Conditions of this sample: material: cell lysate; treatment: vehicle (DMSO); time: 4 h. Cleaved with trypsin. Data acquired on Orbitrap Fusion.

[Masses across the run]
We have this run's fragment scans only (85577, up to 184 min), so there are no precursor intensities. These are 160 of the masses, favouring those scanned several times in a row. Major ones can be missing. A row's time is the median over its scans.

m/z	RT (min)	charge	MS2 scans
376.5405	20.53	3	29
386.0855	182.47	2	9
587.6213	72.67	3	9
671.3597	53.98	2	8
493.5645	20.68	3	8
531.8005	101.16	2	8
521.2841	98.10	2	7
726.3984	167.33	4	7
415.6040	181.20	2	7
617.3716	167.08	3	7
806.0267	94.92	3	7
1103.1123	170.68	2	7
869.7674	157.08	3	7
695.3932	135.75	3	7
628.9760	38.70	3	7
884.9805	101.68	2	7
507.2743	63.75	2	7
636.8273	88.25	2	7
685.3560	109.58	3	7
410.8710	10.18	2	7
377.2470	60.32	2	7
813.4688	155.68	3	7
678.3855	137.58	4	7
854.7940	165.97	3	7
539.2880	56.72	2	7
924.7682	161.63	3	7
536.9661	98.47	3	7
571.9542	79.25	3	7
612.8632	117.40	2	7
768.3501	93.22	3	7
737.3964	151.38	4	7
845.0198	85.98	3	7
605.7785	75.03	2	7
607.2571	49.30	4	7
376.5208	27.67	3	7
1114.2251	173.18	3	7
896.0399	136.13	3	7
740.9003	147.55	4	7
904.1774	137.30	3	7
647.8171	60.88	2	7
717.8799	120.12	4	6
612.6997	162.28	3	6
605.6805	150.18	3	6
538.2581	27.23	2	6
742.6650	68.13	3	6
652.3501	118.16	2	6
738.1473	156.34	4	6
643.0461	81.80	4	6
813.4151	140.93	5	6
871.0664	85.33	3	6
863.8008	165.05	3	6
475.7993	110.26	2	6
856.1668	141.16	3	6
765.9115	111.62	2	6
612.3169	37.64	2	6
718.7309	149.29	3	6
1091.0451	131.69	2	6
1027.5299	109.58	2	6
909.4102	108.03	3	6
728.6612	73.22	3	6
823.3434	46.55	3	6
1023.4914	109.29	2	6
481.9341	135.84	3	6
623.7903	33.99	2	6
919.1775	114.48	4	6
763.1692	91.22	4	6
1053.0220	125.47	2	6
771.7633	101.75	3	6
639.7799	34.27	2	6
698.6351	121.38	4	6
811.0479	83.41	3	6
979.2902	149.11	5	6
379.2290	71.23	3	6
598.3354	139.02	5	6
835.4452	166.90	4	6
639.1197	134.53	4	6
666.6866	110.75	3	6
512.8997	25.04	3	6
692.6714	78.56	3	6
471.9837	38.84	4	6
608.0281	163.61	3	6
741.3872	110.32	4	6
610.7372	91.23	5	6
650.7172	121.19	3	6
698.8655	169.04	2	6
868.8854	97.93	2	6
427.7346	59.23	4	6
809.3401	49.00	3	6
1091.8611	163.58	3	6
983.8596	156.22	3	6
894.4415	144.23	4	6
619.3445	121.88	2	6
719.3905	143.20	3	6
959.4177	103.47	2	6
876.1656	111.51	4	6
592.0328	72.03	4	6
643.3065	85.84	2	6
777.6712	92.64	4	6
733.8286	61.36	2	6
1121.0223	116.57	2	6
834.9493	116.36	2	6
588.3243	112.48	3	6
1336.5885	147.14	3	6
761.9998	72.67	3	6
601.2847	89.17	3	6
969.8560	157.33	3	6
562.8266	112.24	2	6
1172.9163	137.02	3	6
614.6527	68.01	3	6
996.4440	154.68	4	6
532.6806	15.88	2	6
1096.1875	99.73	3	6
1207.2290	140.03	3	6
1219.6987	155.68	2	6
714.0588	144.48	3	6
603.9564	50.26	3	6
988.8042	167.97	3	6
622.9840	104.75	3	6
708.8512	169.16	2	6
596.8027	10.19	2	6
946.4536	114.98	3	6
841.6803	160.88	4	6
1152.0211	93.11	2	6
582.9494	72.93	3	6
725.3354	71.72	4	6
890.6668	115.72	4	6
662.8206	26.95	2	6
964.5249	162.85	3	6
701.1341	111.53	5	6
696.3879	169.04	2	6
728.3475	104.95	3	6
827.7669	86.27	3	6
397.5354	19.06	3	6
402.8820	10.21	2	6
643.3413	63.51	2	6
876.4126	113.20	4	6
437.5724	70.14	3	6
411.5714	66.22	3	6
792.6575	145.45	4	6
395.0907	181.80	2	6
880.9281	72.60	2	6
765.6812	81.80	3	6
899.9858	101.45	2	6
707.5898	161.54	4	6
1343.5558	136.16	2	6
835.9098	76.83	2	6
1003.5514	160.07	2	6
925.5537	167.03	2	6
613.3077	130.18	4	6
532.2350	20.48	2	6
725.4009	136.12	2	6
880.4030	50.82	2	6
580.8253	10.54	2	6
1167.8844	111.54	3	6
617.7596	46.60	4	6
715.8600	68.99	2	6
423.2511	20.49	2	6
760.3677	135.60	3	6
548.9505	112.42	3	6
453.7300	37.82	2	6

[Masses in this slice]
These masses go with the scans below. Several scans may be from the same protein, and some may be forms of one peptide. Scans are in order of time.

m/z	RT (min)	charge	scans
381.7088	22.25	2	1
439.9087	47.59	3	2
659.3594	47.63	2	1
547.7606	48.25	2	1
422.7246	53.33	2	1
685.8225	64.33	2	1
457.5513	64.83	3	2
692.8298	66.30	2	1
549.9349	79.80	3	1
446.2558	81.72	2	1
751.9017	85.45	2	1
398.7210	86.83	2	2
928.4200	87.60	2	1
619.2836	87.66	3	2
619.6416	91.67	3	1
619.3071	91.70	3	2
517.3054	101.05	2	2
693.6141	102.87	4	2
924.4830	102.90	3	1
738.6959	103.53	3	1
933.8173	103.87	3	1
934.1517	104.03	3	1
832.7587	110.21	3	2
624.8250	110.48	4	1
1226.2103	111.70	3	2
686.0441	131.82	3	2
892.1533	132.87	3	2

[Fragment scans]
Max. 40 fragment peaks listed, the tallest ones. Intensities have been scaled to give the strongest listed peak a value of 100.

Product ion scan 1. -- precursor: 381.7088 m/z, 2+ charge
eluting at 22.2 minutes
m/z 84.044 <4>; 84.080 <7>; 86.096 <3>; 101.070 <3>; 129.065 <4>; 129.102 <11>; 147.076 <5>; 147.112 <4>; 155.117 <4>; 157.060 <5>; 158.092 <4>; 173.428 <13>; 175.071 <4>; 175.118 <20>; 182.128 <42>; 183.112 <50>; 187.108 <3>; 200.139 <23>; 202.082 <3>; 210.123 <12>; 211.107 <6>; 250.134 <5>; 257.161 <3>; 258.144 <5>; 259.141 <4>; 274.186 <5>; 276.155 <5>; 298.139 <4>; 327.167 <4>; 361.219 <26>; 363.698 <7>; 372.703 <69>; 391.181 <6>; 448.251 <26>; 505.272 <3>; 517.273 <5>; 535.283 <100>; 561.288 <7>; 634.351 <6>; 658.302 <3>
Top hit: QVSSSVR, probability 99%
Ions assigned:
535.283 y5
372.703 p-H2O++
361.219 y3
448.251 y4
200.139 a2
175.118 y1
210.123 b2-H2O
211.107 b2-NH3
634.351 y6
517.273 y5-H2O
147.076 int(SS-CO)
274.186 y2
157.060 int(SS-H2O)
298.139 b3-NH3
84.044 immonium Q-NH3
175.071 int(SS)
259.141 y5-H2O++
158.092 y1-NH3
101.070 a1
257.161 y2-NH3
187.108 int(VS)

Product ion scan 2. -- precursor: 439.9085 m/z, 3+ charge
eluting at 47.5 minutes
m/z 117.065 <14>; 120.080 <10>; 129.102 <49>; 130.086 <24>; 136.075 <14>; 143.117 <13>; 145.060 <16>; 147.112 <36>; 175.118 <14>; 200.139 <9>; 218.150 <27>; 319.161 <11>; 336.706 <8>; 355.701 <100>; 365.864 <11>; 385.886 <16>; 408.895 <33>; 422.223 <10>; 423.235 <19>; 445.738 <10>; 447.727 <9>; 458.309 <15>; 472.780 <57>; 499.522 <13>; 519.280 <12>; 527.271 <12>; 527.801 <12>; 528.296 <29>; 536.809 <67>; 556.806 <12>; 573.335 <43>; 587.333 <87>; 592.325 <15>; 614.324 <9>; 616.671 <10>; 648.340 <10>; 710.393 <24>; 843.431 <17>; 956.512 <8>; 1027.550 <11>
Top hit: GSTQTRLENIAK, probability 90%
Ions assigned:
587.333 y10++
536.809 y9++
472.780 y8++
129.102 y1-H2O
147.112 y1
528.296 y9-NH3++
218.150 y2
130.086 y1-NH3
145.060 b2
117.065 a2
527.801 y9-H2O++
200.139 y2-H2O

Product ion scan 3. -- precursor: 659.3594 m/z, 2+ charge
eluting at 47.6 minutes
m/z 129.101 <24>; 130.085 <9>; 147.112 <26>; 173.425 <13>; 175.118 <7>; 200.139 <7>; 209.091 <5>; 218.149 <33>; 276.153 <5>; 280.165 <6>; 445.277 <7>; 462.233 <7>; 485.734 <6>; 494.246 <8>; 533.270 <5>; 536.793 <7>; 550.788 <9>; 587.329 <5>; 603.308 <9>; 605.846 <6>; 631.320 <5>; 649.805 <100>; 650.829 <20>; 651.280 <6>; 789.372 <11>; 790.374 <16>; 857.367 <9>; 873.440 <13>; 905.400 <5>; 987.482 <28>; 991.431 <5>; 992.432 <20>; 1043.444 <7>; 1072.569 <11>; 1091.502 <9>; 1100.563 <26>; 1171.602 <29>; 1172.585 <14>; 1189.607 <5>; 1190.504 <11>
Same neutral mass as scan 2, in a different charge state and at about the same time. Recurring here: scan 2's y1, y2 and y10++.
Top hit: GSTQTRLENIAK, probability 99%
Ions assigned:
218.149 y2
1171.602 b11
987.482 b9
1100.563 b10
147.112 y1
129.101 y1-H2O
873.440 b8
1072.569 a10
130.085 y1-NH3
550.788 b10++
494.246 b9++
200.139 y2-H2O
445.277 y4
485.734 b9-NH3++
587.329 y10++
631.320 b6

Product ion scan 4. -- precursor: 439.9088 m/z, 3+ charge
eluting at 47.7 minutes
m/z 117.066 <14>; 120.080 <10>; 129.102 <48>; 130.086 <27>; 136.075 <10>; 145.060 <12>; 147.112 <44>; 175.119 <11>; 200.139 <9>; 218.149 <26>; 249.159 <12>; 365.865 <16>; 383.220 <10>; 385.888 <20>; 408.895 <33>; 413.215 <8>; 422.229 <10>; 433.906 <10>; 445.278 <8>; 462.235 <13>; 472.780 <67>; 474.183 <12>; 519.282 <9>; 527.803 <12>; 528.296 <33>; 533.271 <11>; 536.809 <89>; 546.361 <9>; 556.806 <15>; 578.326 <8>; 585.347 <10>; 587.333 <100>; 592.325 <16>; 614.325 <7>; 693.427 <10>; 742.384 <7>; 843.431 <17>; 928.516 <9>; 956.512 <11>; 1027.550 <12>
Same neutral mass as scan 3, in a different charge state and at about the same time. The peaks in common include scan 3's y1, y2, y4 and y10++.
Top hit: GSTQTRLENIAK, probability 99%
Ions assigned:
587.333 y10++
536.809 y9++
472.780 y8++
129.102 y1-H2O
147.112 y1
528.296 y9-NH3++
130.086 y1-NH3
218.149 y2
117.066 a2
145.060 b2
527.803 y9-H2O++
433.906 p-H2O+++
200.139 y2-H2O
445.278 y4
578.326 y10-H2O++

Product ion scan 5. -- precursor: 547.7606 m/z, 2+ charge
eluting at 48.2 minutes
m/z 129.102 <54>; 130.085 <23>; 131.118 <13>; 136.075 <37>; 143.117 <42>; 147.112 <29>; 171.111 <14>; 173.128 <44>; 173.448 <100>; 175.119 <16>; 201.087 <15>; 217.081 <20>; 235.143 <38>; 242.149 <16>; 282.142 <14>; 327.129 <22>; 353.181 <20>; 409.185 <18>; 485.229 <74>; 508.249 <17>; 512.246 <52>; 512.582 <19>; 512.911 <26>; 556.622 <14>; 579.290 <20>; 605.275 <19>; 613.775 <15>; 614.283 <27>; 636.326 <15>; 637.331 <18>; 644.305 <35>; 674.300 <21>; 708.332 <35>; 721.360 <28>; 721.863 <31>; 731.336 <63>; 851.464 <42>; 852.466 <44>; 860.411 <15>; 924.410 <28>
Top hit: GISEEAVSM(ox)R, probability 95%
Ions assigned:
143.117 a2
708.332 y6
924.410 y8
579.290 y5
409.185 y3
508.249 y4
175.119 y1
860.411 y8-CH4SO
171.111 b2

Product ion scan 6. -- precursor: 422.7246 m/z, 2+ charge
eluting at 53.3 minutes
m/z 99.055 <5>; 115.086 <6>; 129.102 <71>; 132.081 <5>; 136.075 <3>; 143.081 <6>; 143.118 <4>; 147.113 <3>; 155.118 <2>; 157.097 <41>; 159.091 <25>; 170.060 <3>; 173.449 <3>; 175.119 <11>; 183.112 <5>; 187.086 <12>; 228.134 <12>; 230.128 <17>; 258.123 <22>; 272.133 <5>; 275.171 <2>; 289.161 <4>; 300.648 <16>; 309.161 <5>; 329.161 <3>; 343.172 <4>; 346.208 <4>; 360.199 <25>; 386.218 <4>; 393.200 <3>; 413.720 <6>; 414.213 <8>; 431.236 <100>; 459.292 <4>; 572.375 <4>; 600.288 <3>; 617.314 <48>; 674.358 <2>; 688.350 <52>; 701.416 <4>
Top hit: GVAWAANR, probability 99%
Ions assigned:
431.236 y4
129.102 a2
688.350 y6
617.314 y5
157.097 b2
159.091 immonium W
360.199 y3
258.123 int(AW)
230.128 int(AW-CO)
300.648 y5-NH3++
228.134 b3
175.119 y1
414.213 b4
143.081 int(AA)
413.720 p-H2O++
115.086 int(AA-CO)
309.161 y5++
272.133 y2-NH3
289.161 y2
343.172 y3-NH3
386.218 a4
329.161 int(AWA)
600.288 y5-NH3

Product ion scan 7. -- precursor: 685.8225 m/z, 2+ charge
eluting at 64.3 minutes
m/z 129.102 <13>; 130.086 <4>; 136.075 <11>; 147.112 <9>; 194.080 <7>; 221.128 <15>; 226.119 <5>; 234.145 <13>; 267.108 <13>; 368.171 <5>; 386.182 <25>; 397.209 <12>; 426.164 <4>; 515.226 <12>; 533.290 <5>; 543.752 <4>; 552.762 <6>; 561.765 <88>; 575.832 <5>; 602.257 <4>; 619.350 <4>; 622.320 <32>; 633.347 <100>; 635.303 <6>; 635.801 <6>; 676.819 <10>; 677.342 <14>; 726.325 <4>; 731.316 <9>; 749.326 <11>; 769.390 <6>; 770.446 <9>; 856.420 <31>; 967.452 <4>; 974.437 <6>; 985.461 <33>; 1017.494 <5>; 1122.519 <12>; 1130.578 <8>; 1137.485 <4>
Top hit: TFHESFPQYSK, probability 99%
Ions assigned:
561.765 y9++
985.461 y8
622.320 y5
856.420 y7
386.182 b3
221.128 a2
234.145 y2
267.108 int(HE)
129.102 y1-H2O
397.209 y3
515.226 b4
1122.519 y9
749.326 b6
136.075 immonium Y
676.819 p-H2O++
731.316 b6-H2O
147.112 y1
635.801 y10++ M+1
974.437 b8
552.762 y9-H2O++
635.303 y10++
769.390 y6
226.119 int(PQ)
368.171 b3-H2O
130.086 y1-NH3
967.452 y8-H2O
602.257 b5

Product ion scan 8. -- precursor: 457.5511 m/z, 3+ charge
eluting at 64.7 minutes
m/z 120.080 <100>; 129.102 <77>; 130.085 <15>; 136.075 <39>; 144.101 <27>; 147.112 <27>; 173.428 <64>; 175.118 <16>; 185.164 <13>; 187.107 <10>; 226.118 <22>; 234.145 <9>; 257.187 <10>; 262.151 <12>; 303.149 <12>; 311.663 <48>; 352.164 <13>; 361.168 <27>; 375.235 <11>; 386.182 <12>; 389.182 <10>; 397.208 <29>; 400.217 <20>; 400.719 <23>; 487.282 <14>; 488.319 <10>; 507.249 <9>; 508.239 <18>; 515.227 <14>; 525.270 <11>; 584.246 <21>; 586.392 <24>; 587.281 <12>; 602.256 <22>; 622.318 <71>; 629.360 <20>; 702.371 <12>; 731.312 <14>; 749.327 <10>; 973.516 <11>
Same neutral mass as scan 7, at another charge and at about the same time. The peaks in common include scan 7's b3, b4, b5, b6, y1, y2, y3 and y5.
Top hit: TFHESFPQYSK, probability 99%
Ions assigned:
120.080 immonium F
129.102 y1-H2O
622.318 y5
311.663 y5++
136.075 immonium Y
397.208 y3
147.112 y1
602.256 b5
226.118 int(PQ)
584.246 b5-H2O
508.239 y4-NH3
130.085 y1-NH3
515.227 b4
731.312 b6-H2O
386.182 b3
303.149 y5-NH3++
525.270 y4
749.327 b6
389.182 int(PQY)
234.145 y2
507.249 y4-H2O

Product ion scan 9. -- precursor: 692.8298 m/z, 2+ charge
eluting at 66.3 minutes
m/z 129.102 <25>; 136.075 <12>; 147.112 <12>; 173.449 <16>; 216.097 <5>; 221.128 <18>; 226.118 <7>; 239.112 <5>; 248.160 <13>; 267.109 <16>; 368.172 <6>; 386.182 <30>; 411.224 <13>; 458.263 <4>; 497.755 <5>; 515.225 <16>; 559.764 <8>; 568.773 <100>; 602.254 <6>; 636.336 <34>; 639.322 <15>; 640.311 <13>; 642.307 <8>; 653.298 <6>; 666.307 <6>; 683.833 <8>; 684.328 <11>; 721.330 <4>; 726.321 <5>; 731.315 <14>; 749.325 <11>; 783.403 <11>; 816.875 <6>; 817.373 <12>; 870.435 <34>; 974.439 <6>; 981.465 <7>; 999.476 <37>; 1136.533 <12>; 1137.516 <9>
Top hit: TFHESFPQYTK, probability 99%
Ions assigned:
568.773 y9++
999.476 y8
870.435 y7
636.336 y5
386.182 b3
129.102 y1-H2O
221.128 a2
267.109 int(HE)
515.225 b4
731.315 b6-H2O
411.224 y3
248.160 y2
136.075 immonium Y
147.112 y1
1136.533 y9
783.403 y6
749.325 b6
642.307 y10++
559.764 y9-H2O++
226.118 int(PQ)
981.465 y8-H2O
602.254 b5
974.439 b8
368.172 b3-H2O
239.112 int(HE-CO)
721.330 a6

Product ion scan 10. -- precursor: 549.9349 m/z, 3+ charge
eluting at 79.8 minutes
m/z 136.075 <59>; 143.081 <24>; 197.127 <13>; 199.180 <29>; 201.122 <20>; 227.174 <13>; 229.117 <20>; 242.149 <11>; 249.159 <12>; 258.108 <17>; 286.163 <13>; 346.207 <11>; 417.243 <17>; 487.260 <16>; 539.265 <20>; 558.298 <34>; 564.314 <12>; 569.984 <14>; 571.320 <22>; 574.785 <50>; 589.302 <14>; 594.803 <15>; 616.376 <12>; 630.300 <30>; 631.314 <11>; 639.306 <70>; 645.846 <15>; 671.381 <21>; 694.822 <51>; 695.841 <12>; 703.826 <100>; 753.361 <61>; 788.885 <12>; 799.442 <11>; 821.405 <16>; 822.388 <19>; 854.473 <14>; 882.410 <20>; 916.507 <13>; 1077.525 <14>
Top hit: AAVEEAC[+58.0055]EELKAAGAK, probability 90%
Ions assigned:
703.826 y13++
639.306 y12++
753.361 y14++
694.822 y13-H2O++
574.785 y11++
630.300 y12-H2O++
143.081 b2
539.265 y10++
201.122 y2-NH3
229.117 int(VE)
417.243 y5
1077.525 y10
916.507 y9
788.885 y15++
242.149 b3
346.207 y4

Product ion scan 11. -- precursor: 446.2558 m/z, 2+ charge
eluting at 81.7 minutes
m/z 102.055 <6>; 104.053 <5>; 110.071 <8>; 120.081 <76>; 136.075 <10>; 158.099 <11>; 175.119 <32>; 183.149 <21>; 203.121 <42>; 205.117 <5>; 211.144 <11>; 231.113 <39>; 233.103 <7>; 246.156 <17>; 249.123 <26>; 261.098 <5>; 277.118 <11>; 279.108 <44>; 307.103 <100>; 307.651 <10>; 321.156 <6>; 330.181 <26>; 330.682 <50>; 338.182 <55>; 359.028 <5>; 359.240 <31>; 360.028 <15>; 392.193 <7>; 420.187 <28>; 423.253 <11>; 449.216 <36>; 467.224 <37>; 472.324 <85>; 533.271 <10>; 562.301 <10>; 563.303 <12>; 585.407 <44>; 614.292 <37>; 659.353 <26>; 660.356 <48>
Top hit: QYQLLAR, probability 35%
Ions assigned:
472.324 y4
175.119 y1
359.240 y3
420.187 b3
246.156 y2
136.075 immonium Y
533.271 b4
392.193 a3

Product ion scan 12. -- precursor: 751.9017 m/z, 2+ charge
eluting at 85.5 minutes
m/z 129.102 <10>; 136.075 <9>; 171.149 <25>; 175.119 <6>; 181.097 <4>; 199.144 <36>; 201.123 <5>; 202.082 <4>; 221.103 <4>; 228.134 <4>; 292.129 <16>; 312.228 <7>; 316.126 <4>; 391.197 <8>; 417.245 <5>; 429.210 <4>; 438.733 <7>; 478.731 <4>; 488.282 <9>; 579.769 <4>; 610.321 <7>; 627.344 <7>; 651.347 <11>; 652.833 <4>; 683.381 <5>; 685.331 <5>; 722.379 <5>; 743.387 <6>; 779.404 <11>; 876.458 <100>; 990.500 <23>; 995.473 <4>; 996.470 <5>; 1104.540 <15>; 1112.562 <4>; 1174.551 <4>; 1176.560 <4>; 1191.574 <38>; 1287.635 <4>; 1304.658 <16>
Top hit: VVISNNPGAYALER, probability 99%
Ions assigned:
876.458 y8
1191.574 y11
199.144 b2
171.149 a2
990.500 y9
1304.658 y12
292.129 int(GAY)
1104.540 y10
779.404 y7
651.347 y5
136.075 immonium Y
488.282 y4
610.321 b6-NH3
627.344 b6
438.733 y8++
312.228 b3
175.119 y1
743.387 p-NH3++
201.123 int(IS)
722.379 y6
417.245 y3
202.082 int(SN)
429.210 int(ISNN)
316.126 int(SNN)
652.833 y12++
1174.551 y11-NH3
1287.635 y12-NH3

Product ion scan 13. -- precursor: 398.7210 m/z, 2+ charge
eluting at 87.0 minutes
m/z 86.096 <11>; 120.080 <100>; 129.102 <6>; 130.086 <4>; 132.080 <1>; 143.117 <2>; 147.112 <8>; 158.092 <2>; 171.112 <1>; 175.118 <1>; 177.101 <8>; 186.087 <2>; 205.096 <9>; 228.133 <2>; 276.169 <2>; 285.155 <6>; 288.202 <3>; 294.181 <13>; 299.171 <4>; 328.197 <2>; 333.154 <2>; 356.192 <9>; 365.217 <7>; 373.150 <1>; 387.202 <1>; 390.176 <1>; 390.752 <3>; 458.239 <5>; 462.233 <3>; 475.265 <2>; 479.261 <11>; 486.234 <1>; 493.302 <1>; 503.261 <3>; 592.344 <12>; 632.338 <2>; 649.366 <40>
Top hit: FGLNAFK, probability 99%
Ions assigned:
120.080 immonium F
649.366 y6
294.181 y2
592.344 y5
86.096 immonium L/I
479.261 y4
356.192 int(GLNA)
205.096 b2
177.101 a2
147.112 y1
365.217 y3
285.155 int(GLN)
129.102 y1-H2O
130.086 y1-NH3
299.171 int(LNA)
503.261 b5
462.233 y4-NH3
333.154 int(NAF)
632.338 y6-NH3
186.087 int(NA)
276.169 y2-H2O
475.265 a5
143.117 int(GL-CO)
228.133 int(LN)
158.092 int(NA-CO)
486.234 b5-NH3
171.112 int(GL)

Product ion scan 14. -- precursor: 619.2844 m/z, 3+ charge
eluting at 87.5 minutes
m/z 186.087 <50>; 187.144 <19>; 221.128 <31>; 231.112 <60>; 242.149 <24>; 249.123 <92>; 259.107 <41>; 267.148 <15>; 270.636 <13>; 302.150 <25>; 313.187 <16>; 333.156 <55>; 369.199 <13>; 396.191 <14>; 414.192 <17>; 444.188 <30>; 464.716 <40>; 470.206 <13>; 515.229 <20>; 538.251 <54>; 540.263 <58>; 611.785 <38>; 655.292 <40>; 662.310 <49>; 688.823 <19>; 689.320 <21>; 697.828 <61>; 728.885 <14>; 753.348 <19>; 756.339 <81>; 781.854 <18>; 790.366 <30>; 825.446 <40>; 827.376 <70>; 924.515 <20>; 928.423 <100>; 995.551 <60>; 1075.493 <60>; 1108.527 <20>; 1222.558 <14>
Top hit: EFGQATFFTATDGNHGR, probability 99%
Ions assigned:
928.423 b8
249.123 a2
756.339 y7
827.376 y8
697.828 y13++
1075.493 y10
540.263 y5
333.156 int(FGQ)
538.251 y10++
186.087 int(GQ)
662.310 y12++
259.107 b2-H2O
464.716 y9++
655.292 y6
611.785 y11++
444.188 b4-H2O
790.366 y15++
689.320 y13-NH3++
515.229 b5-H2O
688.823 y13-H2O++
753.348 y14-NH3++
781.854 y15-NH3++
414.192 y8++
1222.558 y11
396.191 int(TFF)
270.636 y5++
369.199 y3

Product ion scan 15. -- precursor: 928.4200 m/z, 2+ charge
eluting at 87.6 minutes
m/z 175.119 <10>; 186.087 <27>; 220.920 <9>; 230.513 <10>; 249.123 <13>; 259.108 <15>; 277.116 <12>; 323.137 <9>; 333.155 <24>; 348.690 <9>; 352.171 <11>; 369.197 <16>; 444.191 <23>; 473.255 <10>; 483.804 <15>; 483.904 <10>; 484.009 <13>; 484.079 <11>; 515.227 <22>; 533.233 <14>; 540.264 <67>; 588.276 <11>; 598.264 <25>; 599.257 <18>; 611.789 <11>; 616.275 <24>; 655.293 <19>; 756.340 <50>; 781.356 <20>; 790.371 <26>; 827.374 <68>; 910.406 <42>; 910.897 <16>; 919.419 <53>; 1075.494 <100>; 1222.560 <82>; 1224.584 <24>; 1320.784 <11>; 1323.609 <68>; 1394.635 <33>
The same neutral mass as scan 14, at another charge and at about the same time. Shared peaks include scan 14's y5, y6, y7, y8, y10, y11, y11++ and y15++.
Top hit: EFGQATFFTATDGNHGR, probability 99%
Ions assigned:
1075.494 y10
1222.560 y11
1323.609 y12
827.374 y8
540.264 y5
919.419 p-H2O++
756.340 y7
910.406 b8-H2O
1394.635 y13
186.087 int(GQ)
790.371 y15++
616.275 b6-H2O
333.155 int(FGQ)
444.191 b4-H2O
515.227 b5-H2O
781.356 b7
655.293 y6
369.197 y3
259.108 b2-H2O
533.233 b5
249.123 a2
277.116 b2
611.789 y11++
352.171 y3-NH3
175.119 y1

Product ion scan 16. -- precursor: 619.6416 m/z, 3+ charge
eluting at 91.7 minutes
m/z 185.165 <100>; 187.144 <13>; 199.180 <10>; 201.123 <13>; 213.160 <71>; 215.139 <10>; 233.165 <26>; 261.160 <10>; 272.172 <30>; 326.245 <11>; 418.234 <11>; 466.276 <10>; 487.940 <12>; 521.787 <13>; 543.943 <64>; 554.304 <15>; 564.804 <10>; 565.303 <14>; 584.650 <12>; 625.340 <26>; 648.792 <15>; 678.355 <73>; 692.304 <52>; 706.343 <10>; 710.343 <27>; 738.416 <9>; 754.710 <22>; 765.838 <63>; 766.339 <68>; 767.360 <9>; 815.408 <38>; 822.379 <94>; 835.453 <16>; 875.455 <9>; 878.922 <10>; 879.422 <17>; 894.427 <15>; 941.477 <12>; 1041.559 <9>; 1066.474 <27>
Top hit: VLLFSTEGDTDPDRYK as its M+1 isotope, probability 99%
Ions assigned:
185.165 a2
822.379 y14++
678.355 y5
213.160 b2
766.339 y13++ M+1
765.838 y13++
692.304 y12++
1066.474 y9
233.165 int(LF-CO)
879.422 y15++ M+1
648.792 y11++
894.427 y7
326.245 b3
261.160 int(LF)
878.922 y15++
466.276 y3

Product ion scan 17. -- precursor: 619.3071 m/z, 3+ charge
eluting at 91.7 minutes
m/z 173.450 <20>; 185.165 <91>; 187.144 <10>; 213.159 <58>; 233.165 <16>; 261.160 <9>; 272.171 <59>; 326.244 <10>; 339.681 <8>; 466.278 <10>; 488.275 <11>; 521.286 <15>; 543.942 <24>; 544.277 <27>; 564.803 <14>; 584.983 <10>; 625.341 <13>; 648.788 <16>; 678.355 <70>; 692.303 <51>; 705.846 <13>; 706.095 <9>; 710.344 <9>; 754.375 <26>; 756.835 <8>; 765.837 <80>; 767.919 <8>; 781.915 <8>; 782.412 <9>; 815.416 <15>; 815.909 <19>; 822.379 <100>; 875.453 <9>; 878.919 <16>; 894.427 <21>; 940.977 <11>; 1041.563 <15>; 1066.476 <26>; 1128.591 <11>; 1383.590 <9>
Top hit: VLLFSTEGDTDPDRYK, probability 99%
Ions assigned:
822.379 y14++
185.165 a2
765.837 y13++
678.355 y5
213.159 b2
692.303 y12++
1066.476 y9
894.427 y7
233.165 int(LF-CO)
648.788 y11++
878.919 y15++
326.244 b3
466.278 y3
1383.590 y12
261.160 int(LF)
756.835 y13-H2O++
339.681 y5++

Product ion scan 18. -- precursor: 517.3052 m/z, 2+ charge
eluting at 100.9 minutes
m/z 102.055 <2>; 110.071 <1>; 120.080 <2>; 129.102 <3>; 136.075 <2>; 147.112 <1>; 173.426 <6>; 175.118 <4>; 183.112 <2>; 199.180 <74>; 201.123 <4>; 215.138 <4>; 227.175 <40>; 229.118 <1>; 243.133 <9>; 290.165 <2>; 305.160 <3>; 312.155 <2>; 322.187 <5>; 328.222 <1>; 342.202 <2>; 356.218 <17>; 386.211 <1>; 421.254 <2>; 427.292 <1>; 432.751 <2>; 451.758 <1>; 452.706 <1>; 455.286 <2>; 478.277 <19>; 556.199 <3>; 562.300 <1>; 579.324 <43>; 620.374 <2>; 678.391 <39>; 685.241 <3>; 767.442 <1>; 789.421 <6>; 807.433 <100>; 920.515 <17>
Top hit: ILEVTGVFR, probability 99%
Ions assigned:
807.433 y7
199.180 a2
579.324 y5
227.175 b2
678.391 y6
478.277 y4
920.515 y8
356.218 b3
243.133 int(LE)
789.421 y7-H2O
322.187 y2
215.138 int(LE-CO)
175.118 y1
201.123 int(VT)
305.160 y2-NH3
455.286 b4
421.254 y3
342.202 int(LEV)
102.055 immonium E
120.080 immonium F
183.112 int(VT-H2O)
290.165 y5++
229.118 int(EV)
427.292 a4
562.300 y5-NH3
451.758 y8-H2O++
328.222 a3
Further peaks fit a co-eluting peptide: HSSDEEPFAALAFK (3+, m/z 516.92): y1 147.112, b5 556.199, y6 620.374, b6 685.241, y7 767.442

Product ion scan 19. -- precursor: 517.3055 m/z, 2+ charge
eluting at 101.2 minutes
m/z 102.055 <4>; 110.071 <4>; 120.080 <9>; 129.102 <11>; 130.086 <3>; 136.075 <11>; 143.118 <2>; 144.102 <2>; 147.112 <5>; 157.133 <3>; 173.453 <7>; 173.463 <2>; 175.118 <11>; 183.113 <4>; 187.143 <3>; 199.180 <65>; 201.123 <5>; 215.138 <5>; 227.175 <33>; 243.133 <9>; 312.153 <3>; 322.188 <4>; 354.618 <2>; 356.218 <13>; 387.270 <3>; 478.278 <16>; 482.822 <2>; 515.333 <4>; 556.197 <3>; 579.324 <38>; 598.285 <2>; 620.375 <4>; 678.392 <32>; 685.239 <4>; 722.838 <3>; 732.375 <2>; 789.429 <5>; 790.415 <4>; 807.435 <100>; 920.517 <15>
The same precursor as scan 18 and at about the same time. The peaks in common include that scan's b3, y1, y2, y4, y5, y6, y7 and y8.
Top hit: ILEVTGVFR, probability 99%
Ions assigned:
807.435 y7
199.180 a2
579.324 y5
227.175 b2
678.392 y6
478.278 y4
920.517 y8
356.218 b3
175.118 y1
120.080 immonium F
243.133 int(LE)
789.429 y7-H2O
215.138 int(LE-CO)
201.123 int(VT)
322.188 y2
790.415 y7-NH3
183.113 int(VT-H2O)
102.055 immonium E

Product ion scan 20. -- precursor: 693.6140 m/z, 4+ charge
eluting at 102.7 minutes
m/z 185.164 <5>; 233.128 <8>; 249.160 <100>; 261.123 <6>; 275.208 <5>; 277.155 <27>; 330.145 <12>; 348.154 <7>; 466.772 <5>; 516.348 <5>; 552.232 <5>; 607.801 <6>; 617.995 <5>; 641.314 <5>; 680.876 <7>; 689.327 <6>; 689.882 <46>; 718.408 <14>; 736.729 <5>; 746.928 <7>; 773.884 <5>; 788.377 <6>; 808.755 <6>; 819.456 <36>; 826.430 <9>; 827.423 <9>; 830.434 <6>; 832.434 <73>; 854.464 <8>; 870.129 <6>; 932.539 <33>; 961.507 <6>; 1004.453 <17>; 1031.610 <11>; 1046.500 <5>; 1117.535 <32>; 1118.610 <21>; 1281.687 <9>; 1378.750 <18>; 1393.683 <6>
Top hit: YIASETGKDVSELPYSVLTSDQLKK, probability 99%
Ions assigned:
249.160 a2
832.434 y23+++
689.882 y12++
819.456 y7
932.539 y8
277.155 b2
1378.750 y12
718.408 y6
330.145 int(PYS-H2O)
1031.610 y9
854.464 y15++
233.128 int(PY-CO)
680.876 y12-H2O++
348.154 int(PYS)
870.129 y24+++
961.507 y17++
808.755 y22+++
261.123 int(PY)
1393.683 b13
736.729 y20+++
466.772 y8++
516.348 y4
275.208 y2

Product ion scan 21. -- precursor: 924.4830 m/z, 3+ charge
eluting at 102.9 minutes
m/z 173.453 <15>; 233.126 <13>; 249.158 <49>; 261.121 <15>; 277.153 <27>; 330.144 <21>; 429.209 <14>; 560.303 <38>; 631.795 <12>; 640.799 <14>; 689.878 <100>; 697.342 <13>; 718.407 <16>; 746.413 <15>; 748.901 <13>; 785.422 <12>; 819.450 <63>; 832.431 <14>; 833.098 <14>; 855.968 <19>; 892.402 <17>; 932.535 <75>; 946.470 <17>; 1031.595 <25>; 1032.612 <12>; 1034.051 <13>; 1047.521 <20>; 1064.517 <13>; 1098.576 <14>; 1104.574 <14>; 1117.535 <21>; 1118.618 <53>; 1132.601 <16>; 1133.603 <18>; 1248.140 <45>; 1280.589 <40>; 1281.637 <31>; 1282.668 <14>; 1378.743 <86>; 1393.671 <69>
The same neutral mass as scan 20, in a different charge state and at about the same time. The peaks in common include that scan's b13, y6, y7, y8, y9, y12, y12++ and y23+++.
Top hit: YIASETGKDVSELPYSVLTSDQLKK, probability 90%
Ions assigned:
689.878 y12++
1378.743 y12
932.535 y8
1393.671 b13
819.450 y7
1118.618 y10
249.158 a2
1248.140 y23++
1280.589 b12
560.303 int(PYSVL)
277.153 b2
1031.595 y9
718.407 y6
746.413 y13++
261.121 int(PY)
832.431 y23+++
640.799 b12++
1104.574 y20++
233.126 int(PY-CO)
697.342 b13++
1064.517 b10
631.795 b12-H2O++

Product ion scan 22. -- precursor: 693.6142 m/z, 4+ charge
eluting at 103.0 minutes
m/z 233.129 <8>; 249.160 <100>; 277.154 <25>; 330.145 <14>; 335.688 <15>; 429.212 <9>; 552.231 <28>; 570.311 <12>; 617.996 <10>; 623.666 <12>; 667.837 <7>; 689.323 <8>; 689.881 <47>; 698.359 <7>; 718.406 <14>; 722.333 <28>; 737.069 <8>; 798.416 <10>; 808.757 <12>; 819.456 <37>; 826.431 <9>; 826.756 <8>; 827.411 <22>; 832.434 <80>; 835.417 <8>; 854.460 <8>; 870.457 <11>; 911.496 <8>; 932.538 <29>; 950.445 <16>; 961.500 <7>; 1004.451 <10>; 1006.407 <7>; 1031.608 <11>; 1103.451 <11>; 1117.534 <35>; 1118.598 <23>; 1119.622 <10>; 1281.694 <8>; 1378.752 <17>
The same neutral mass as scan 21, in a different charge state and at about the same time. Shared peaks include scan 21's b2, y6, y7, y8, y9, y12, y12++ and y23+++.
Top hit: YIASETGKDVSELPYSVLTSDQLKK, probability 99%
Ions assigned:
249.160 a2
832.434 y23+++
689.881 y12++
819.456 y7
932.538 y8
722.333 b7
277.154 b2
827.411 b15++
1378.752 y12
718.406 y6
808.757 y22+++
1031.608 y9
854.460 y15++
1281.694 y11
961.500 y17++

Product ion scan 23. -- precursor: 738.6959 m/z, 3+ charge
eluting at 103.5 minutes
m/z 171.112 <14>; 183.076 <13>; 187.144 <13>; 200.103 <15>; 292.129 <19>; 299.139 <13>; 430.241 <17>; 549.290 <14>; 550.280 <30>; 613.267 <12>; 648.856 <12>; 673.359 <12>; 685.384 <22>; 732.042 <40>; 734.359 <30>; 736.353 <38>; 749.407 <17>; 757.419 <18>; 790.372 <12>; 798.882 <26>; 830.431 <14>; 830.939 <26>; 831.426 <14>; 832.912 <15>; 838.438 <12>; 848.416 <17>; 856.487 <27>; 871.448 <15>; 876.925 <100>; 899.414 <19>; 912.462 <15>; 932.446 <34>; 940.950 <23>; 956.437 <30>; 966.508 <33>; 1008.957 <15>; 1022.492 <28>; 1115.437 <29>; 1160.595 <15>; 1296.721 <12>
Top hit: VAYQGVEGSYGHGAALQFFGR, probability 90%
Ions assigned:
876.925 y17++
932.446 y18-NH3++
966.508 y9
734.359 y14++
1022.492 y19++
798.882 y15++
940.950 y18++
848.416 y16++
1160.595 y11
200.103 int(GAA)
171.112 b2
790.372 y15-NH3++

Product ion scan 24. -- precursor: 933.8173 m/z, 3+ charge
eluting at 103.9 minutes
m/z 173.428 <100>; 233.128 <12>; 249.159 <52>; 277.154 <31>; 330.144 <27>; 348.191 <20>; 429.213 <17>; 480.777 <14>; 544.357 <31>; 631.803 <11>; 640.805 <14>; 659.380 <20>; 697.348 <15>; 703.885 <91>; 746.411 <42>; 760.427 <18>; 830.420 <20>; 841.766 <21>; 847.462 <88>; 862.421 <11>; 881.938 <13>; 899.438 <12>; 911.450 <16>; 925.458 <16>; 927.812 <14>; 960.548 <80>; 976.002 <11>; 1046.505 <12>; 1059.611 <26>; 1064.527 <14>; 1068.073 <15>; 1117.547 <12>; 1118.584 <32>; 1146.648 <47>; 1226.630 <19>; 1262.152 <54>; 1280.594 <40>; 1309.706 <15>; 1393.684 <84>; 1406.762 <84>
Top hit: YIASETGKDVSELPYSVLTSDQLRK, probability 99%
Ions assigned:
703.885 y12++
847.462 y7
1393.684 b13
1406.762 y12
960.548 y8
1262.152 y23++
249.159 a2
1146.648 y10
746.411 y6
1280.594 b12
1118.584 y20++
544.357 y4
277.154 b2
1059.611 y9
841.766 y23+++
659.380 y5
348.191 b3
1226.630 y22++
760.427 y13++
911.450 b17-H2O++
1068.073 y19++
697.348 b13++
1309.706 y11
480.777 y8++
1064.527 b10
927.812 p-H2O+++
640.805 b12++
1046.505 b10-H2O
631.803 b12-H2O++

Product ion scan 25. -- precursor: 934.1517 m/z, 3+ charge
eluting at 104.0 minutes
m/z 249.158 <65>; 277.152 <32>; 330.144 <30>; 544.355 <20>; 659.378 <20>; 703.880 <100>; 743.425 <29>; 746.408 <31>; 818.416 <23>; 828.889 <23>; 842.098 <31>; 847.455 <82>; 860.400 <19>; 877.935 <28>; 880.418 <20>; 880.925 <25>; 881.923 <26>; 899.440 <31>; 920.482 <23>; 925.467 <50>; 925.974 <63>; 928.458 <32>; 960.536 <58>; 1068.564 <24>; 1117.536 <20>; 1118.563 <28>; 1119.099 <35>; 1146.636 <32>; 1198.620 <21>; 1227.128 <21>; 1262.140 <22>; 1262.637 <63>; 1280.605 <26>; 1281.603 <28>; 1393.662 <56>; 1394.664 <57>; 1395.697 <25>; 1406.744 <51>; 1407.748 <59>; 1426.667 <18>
Top hit: YIASETGKDVSELPYSVLTSDQLRK as its M+1 isotope, probability 90%
Ions assigned:
703.880 y12++
847.455 y7
249.158 a2
1262.637 y23++ M+1
1407.748 y12 M+1
960.536 y8
1394.664 b13 M+1
1393.662 b13
1406.744 y12
1146.636 y10
277.152 b2
746.408 y6
1262.140 y23++
544.355 y4
659.378 y5

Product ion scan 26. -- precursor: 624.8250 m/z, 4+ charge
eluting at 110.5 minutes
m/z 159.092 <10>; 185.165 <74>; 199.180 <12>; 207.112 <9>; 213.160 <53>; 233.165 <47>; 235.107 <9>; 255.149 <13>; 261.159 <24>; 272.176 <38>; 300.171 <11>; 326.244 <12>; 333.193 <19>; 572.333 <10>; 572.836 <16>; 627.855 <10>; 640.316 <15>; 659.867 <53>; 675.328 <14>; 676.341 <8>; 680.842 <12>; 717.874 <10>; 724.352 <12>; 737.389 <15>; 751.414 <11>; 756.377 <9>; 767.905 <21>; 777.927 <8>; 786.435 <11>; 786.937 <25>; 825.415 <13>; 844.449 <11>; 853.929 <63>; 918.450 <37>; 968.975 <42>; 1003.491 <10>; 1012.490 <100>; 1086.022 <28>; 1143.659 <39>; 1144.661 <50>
Relative to scan 17, this peptide measures about 640.37 Da heavier. The peaks in common include scan 17's b2 and b3. Shifted by that mass, divided by the ion's charge: that scan's y5++ to 659.867 (y10++ here), y11++ to 968.975 (y16++ here), y12++ to 1012.490 (y17++ here), y13++ to 1086.022 (y18++ here).
Top hit: VLLFSTEGDTDPDRYKNIVWK, probability 99%
Ions assigned:
1012.490 y17++
185.165 a2
853.929 y14++
213.160 b2
659.867 y10++
233.165 int(LF-CO)
968.975 y16++
918.450 y15++
1086.022 y18++
261.159 int(LF)
767.905 y12++
333.193 y2
675.328 y17+++
825.415 y13++
326.244 b3
724.352 y18+++
1003.491 y17-H2O++
159.092 immonium W
235.107 int(FS)
207.112 int(FS-CO)

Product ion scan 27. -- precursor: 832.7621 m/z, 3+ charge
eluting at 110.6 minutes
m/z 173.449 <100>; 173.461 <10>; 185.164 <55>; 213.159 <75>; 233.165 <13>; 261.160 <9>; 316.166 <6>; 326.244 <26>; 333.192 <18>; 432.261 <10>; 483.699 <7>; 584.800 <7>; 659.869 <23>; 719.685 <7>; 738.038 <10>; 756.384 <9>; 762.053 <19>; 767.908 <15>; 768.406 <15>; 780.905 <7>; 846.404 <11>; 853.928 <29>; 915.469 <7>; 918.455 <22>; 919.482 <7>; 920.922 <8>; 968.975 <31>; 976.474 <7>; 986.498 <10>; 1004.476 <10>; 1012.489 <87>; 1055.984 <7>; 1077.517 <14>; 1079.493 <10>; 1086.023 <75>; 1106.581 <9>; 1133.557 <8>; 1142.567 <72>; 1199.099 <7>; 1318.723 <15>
The same neutral mass as scan 26, in a different charge state and at about the same time. Recurring here: scan 26's y2, y10++, y12++, y14++, y15++, y16++, y17++ and y18++.
Top hit: VLLFSTEGDTDPDRYKNIVWK, probability 99%
Ions assigned:
1012.489 y17++
213.159 b2
1086.023 y18++
1142.567 y19++
185.164 a2
968.975 y16++
853.928 y14++
326.244 b3
659.869 y10++
918.455 y15++
333.192 y2
768.406 y12++ M+1
1318.723 y10
767.908 y12++
1077.517 y18-NH3++
233.165 int(LF-CO)
846.404 b15-H2O++
432.261 y3
261.160 int(LF)
1133.557 y19-H2O++
1199.099 y20++
976.474 b17++
316.166 y2-NH3

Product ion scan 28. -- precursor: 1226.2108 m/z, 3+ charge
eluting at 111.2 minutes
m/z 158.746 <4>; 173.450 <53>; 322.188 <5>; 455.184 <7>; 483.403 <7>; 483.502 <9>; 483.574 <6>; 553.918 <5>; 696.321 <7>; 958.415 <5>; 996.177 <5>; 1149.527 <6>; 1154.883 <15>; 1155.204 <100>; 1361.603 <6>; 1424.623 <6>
Top hit: no reliable match

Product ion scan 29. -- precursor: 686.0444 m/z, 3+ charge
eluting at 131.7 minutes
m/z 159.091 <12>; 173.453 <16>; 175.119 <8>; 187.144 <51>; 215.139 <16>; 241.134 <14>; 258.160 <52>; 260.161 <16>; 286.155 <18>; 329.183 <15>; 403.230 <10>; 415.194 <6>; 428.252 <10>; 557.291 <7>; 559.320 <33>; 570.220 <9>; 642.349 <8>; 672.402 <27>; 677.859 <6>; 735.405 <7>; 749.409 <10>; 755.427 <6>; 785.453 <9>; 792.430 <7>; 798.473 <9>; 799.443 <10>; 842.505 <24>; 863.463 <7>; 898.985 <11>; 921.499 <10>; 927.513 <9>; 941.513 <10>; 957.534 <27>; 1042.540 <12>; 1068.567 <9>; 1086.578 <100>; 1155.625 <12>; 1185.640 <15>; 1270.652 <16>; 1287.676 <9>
Top hit: TLNVEKLEDIDKVVEALQ, probability 99%
Ions assigned:
187.144 a2
260.161 y2
215.139 b2
1270.652 b11
329.183 b3
1042.540 b9
1155.625 b10
898.985 b16++
428.252 b4
749.409 b13++
921.499 y16++
798.473 b7
927.513 b8
863.463 b15++
557.291 b5
677.859 y12-NH3++
Further peaks fit a co-eluting peptide: WVEDGLLGVLDR (2+, m/z 686.37): y1 175.119, b2 286.155, y3 403.230, b3 415.194, y5 559.320, y6 672.402, y8 842.505, y9 957.534, y10 1086.578, y11 1185.640

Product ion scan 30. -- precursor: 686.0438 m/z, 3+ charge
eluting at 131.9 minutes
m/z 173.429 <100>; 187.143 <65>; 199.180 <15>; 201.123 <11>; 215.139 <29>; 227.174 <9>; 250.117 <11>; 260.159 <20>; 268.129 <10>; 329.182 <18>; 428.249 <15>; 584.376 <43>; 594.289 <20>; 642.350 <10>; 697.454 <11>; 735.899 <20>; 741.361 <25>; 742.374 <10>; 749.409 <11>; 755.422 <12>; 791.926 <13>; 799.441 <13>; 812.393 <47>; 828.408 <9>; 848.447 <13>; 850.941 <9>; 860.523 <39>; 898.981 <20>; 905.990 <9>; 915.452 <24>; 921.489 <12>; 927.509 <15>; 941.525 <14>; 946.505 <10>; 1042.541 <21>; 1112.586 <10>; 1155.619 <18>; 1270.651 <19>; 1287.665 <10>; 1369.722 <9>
The same precursor as scan 29 and at about the same time. The peaks in common include that scan's b8, b9, b10, b11, b13++, b16++, y2 and y16++.
Top hit: TLNVEKLEDIDKVVEALQ, probability 99%
Ions assigned:
187.143 a2
215.139 b2
1042.541 b9
898.981 b16++
260.159 y2
1270.651 b11
329.182 b3
1155.619 b10
927.509 b8
428.249 b4
921.489 y16++
749.409 b13++
1112.586 y10-NH3

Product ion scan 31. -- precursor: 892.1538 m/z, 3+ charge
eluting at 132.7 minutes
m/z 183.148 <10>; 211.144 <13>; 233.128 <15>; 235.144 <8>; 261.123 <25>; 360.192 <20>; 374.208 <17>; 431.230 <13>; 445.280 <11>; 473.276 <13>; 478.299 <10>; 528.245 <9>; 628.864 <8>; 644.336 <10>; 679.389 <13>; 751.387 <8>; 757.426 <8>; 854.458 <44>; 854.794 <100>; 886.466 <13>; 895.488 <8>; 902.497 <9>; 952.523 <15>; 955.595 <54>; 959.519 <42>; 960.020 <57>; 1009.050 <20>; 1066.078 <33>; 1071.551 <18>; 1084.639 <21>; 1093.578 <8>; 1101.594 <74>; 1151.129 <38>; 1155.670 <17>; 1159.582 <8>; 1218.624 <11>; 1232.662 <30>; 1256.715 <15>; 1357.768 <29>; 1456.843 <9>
Top hit: IPYVANVNAEFVTTAEPVKELLTR, probability 99%
Ions assigned:
854.794 y23+++ M+1
1101.594 y20++
960.020 y17++ M+1
955.595 y8
854.458 y23+++
959.519 y17++
1151.129 y21++
1066.078 y19++
1232.662 y22++
1357.768 y12
261.123 int(PY)
1084.639 y9
360.192 int(PYV)
1009.050 y18++
1071.551 b10
1155.670 y10
374.208 b3
1256.715 y11
233.128 int(PY-CO)
431.230 int(PYVA)
211.144 b2
679.389 y12++
473.276 b4
445.280 a4
1218.624 b11
183.148 a2
478.299 y8++
644.336 int(PYVANV)
902.497 y16++
1456.843 y13
628.864 y11++
757.426 b7

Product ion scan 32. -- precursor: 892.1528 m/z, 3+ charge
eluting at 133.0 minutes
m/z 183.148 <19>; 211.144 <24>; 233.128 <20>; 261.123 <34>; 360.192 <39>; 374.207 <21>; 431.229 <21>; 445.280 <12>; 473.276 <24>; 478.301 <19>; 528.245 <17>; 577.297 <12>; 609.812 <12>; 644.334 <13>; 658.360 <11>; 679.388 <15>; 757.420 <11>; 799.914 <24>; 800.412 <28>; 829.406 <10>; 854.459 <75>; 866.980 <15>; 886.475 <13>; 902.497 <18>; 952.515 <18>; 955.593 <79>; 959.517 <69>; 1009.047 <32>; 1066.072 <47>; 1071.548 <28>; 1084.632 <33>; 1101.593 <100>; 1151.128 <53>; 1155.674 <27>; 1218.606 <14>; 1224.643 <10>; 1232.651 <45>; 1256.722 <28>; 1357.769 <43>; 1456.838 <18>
Same precursor as scan 31 and at about the same time. Recurring here: scan 31's y16++, y17++, y18++, y19++, y20++, y21++, y22++ and y23+++.
Top hit: IPYVANVNAEFVTTAEPVKELLTR, probability 99%
Ions assigned:
1101.593 y20++
955.593 y8
854.459 y23+++
959.517 y17++
1151.128 y21++
1066.072 y19++
1232.651 y22++
1357.769 y12
360.192 int(PYV)
261.123 int(PY)
1084.632 y9
1009.047 y18++
1256.722 y11
1071.548 b10
1155.674 y10
211.144 b2
473.276 b4
431.229 int(PYVA)
374.207 b3
233.128 int(PY-CO)
183.148 a2
478.301 y8++
1456.838 y13
902.497 y16++
679.388 y12++
866.980 y15++
1218.606 b11
886.475 p-NH3+++
445.280 a4
757.420 b7
658.360 b6

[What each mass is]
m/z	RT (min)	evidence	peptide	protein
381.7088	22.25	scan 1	QVSSSVR	fabD
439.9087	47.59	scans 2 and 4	GSTQTRLENIAK	dpaL
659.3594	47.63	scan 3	GSTQTRLENIAK	dpaL
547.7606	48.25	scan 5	GISEEAVSM(ox)R	Bifunctional chorismate mutase/prephenate dehydratase (C0DAV1)
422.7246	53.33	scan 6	GVAWAANR	dpaL
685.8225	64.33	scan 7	TFHESFPQYSK	a variant or close relative of dpaL
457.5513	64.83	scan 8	TFHESFPQYSK	a variant or close relative of dpaL
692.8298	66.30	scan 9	TFHESFPQYTK	dpaL
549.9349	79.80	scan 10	AAVEEAC[+58.0055]EELKAAGAK	fabD
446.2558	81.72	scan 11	QYQLLAR (only a guess)	Bifunctional chorismate mutase/prephenate dehydratase (C0DAV1), if the peptide is right
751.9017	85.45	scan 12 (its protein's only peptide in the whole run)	VVISNNPGAYALER	purN (rests on one peptide)
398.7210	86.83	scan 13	FGLNAFK	dpaL
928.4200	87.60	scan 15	EFGQATFFTATDGNHGR	dpaL
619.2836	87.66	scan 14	EFGQATFFTATDGNHGR	dpaL
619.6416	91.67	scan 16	VLLFSTEGDTDPDRYK as its M+1 isotope	dpaL
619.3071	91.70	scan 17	VLLFSTEGDTDPDRYK	dpaL
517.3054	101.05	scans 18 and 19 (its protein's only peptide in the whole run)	ILEVTGVFR	Folate family ECF transporter S component (A0ABV1DD10) (rests on one peptide)
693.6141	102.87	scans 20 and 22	YIASETGKDVSELPYSVLTSDQLKK	dpaL
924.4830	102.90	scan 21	YIASETGKDVSELPYSVLTSDQLKK	dpaL
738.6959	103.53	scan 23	VAYQGVEGSYGHGAALQFFGR	Bifunctional chorismate mutase/prephenate dehydratase (C0DAV1)
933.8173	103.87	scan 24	YIASETGKDVSELPYSVLTSDQLRK	a variant or close relative of dpaL
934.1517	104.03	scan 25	YIASETGKDVSELPYSVLTSDQLRK as its M+1 isotope	a variant or close relative of dpaL
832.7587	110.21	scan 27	VLLFSTEGDTDPDRYKNIVWK	dpaL
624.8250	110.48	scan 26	VLLFSTEGDTDPDRYKNIVWK	dpaL
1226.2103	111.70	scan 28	unknown	-
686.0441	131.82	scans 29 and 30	TLNVEKLEDIDKVVEALQ	fabD
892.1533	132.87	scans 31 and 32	IPYVANVNAEFVTTAEPVKELLTR	fabD

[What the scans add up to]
- Scans 1, 10, 29, 30, 31 and 32: 4 peptides of Malonyl CoA-acyl carrier protein transacylase (fabD, A0AA41FJ03, Enterocloster citroniae). These scans cover residues 169-184, 221-251 and 289-306 of its 306 residues.
- Scans 2, 3, 4, 6, 7, 8, 9, 13, 14, 15, 16, 17, 20, 21, 22, 24, 25, 26 and 27: 10 peptides of Diaminopropionate ammonia-lyase (dpaL, A0A3E2VBI3, Enterocloster citroniae) or of its close relatives.
- Scans 5 and 23: 2 peptides of Bifunctional chorismate mutase/prephenate dehydratase (CLOSTASPAR_06406, C0DAV1, [Clostridium] asparagiforme). These scans cover residues 114-134 and 364-373 of its 378 residues. Scan 11 may belong here too.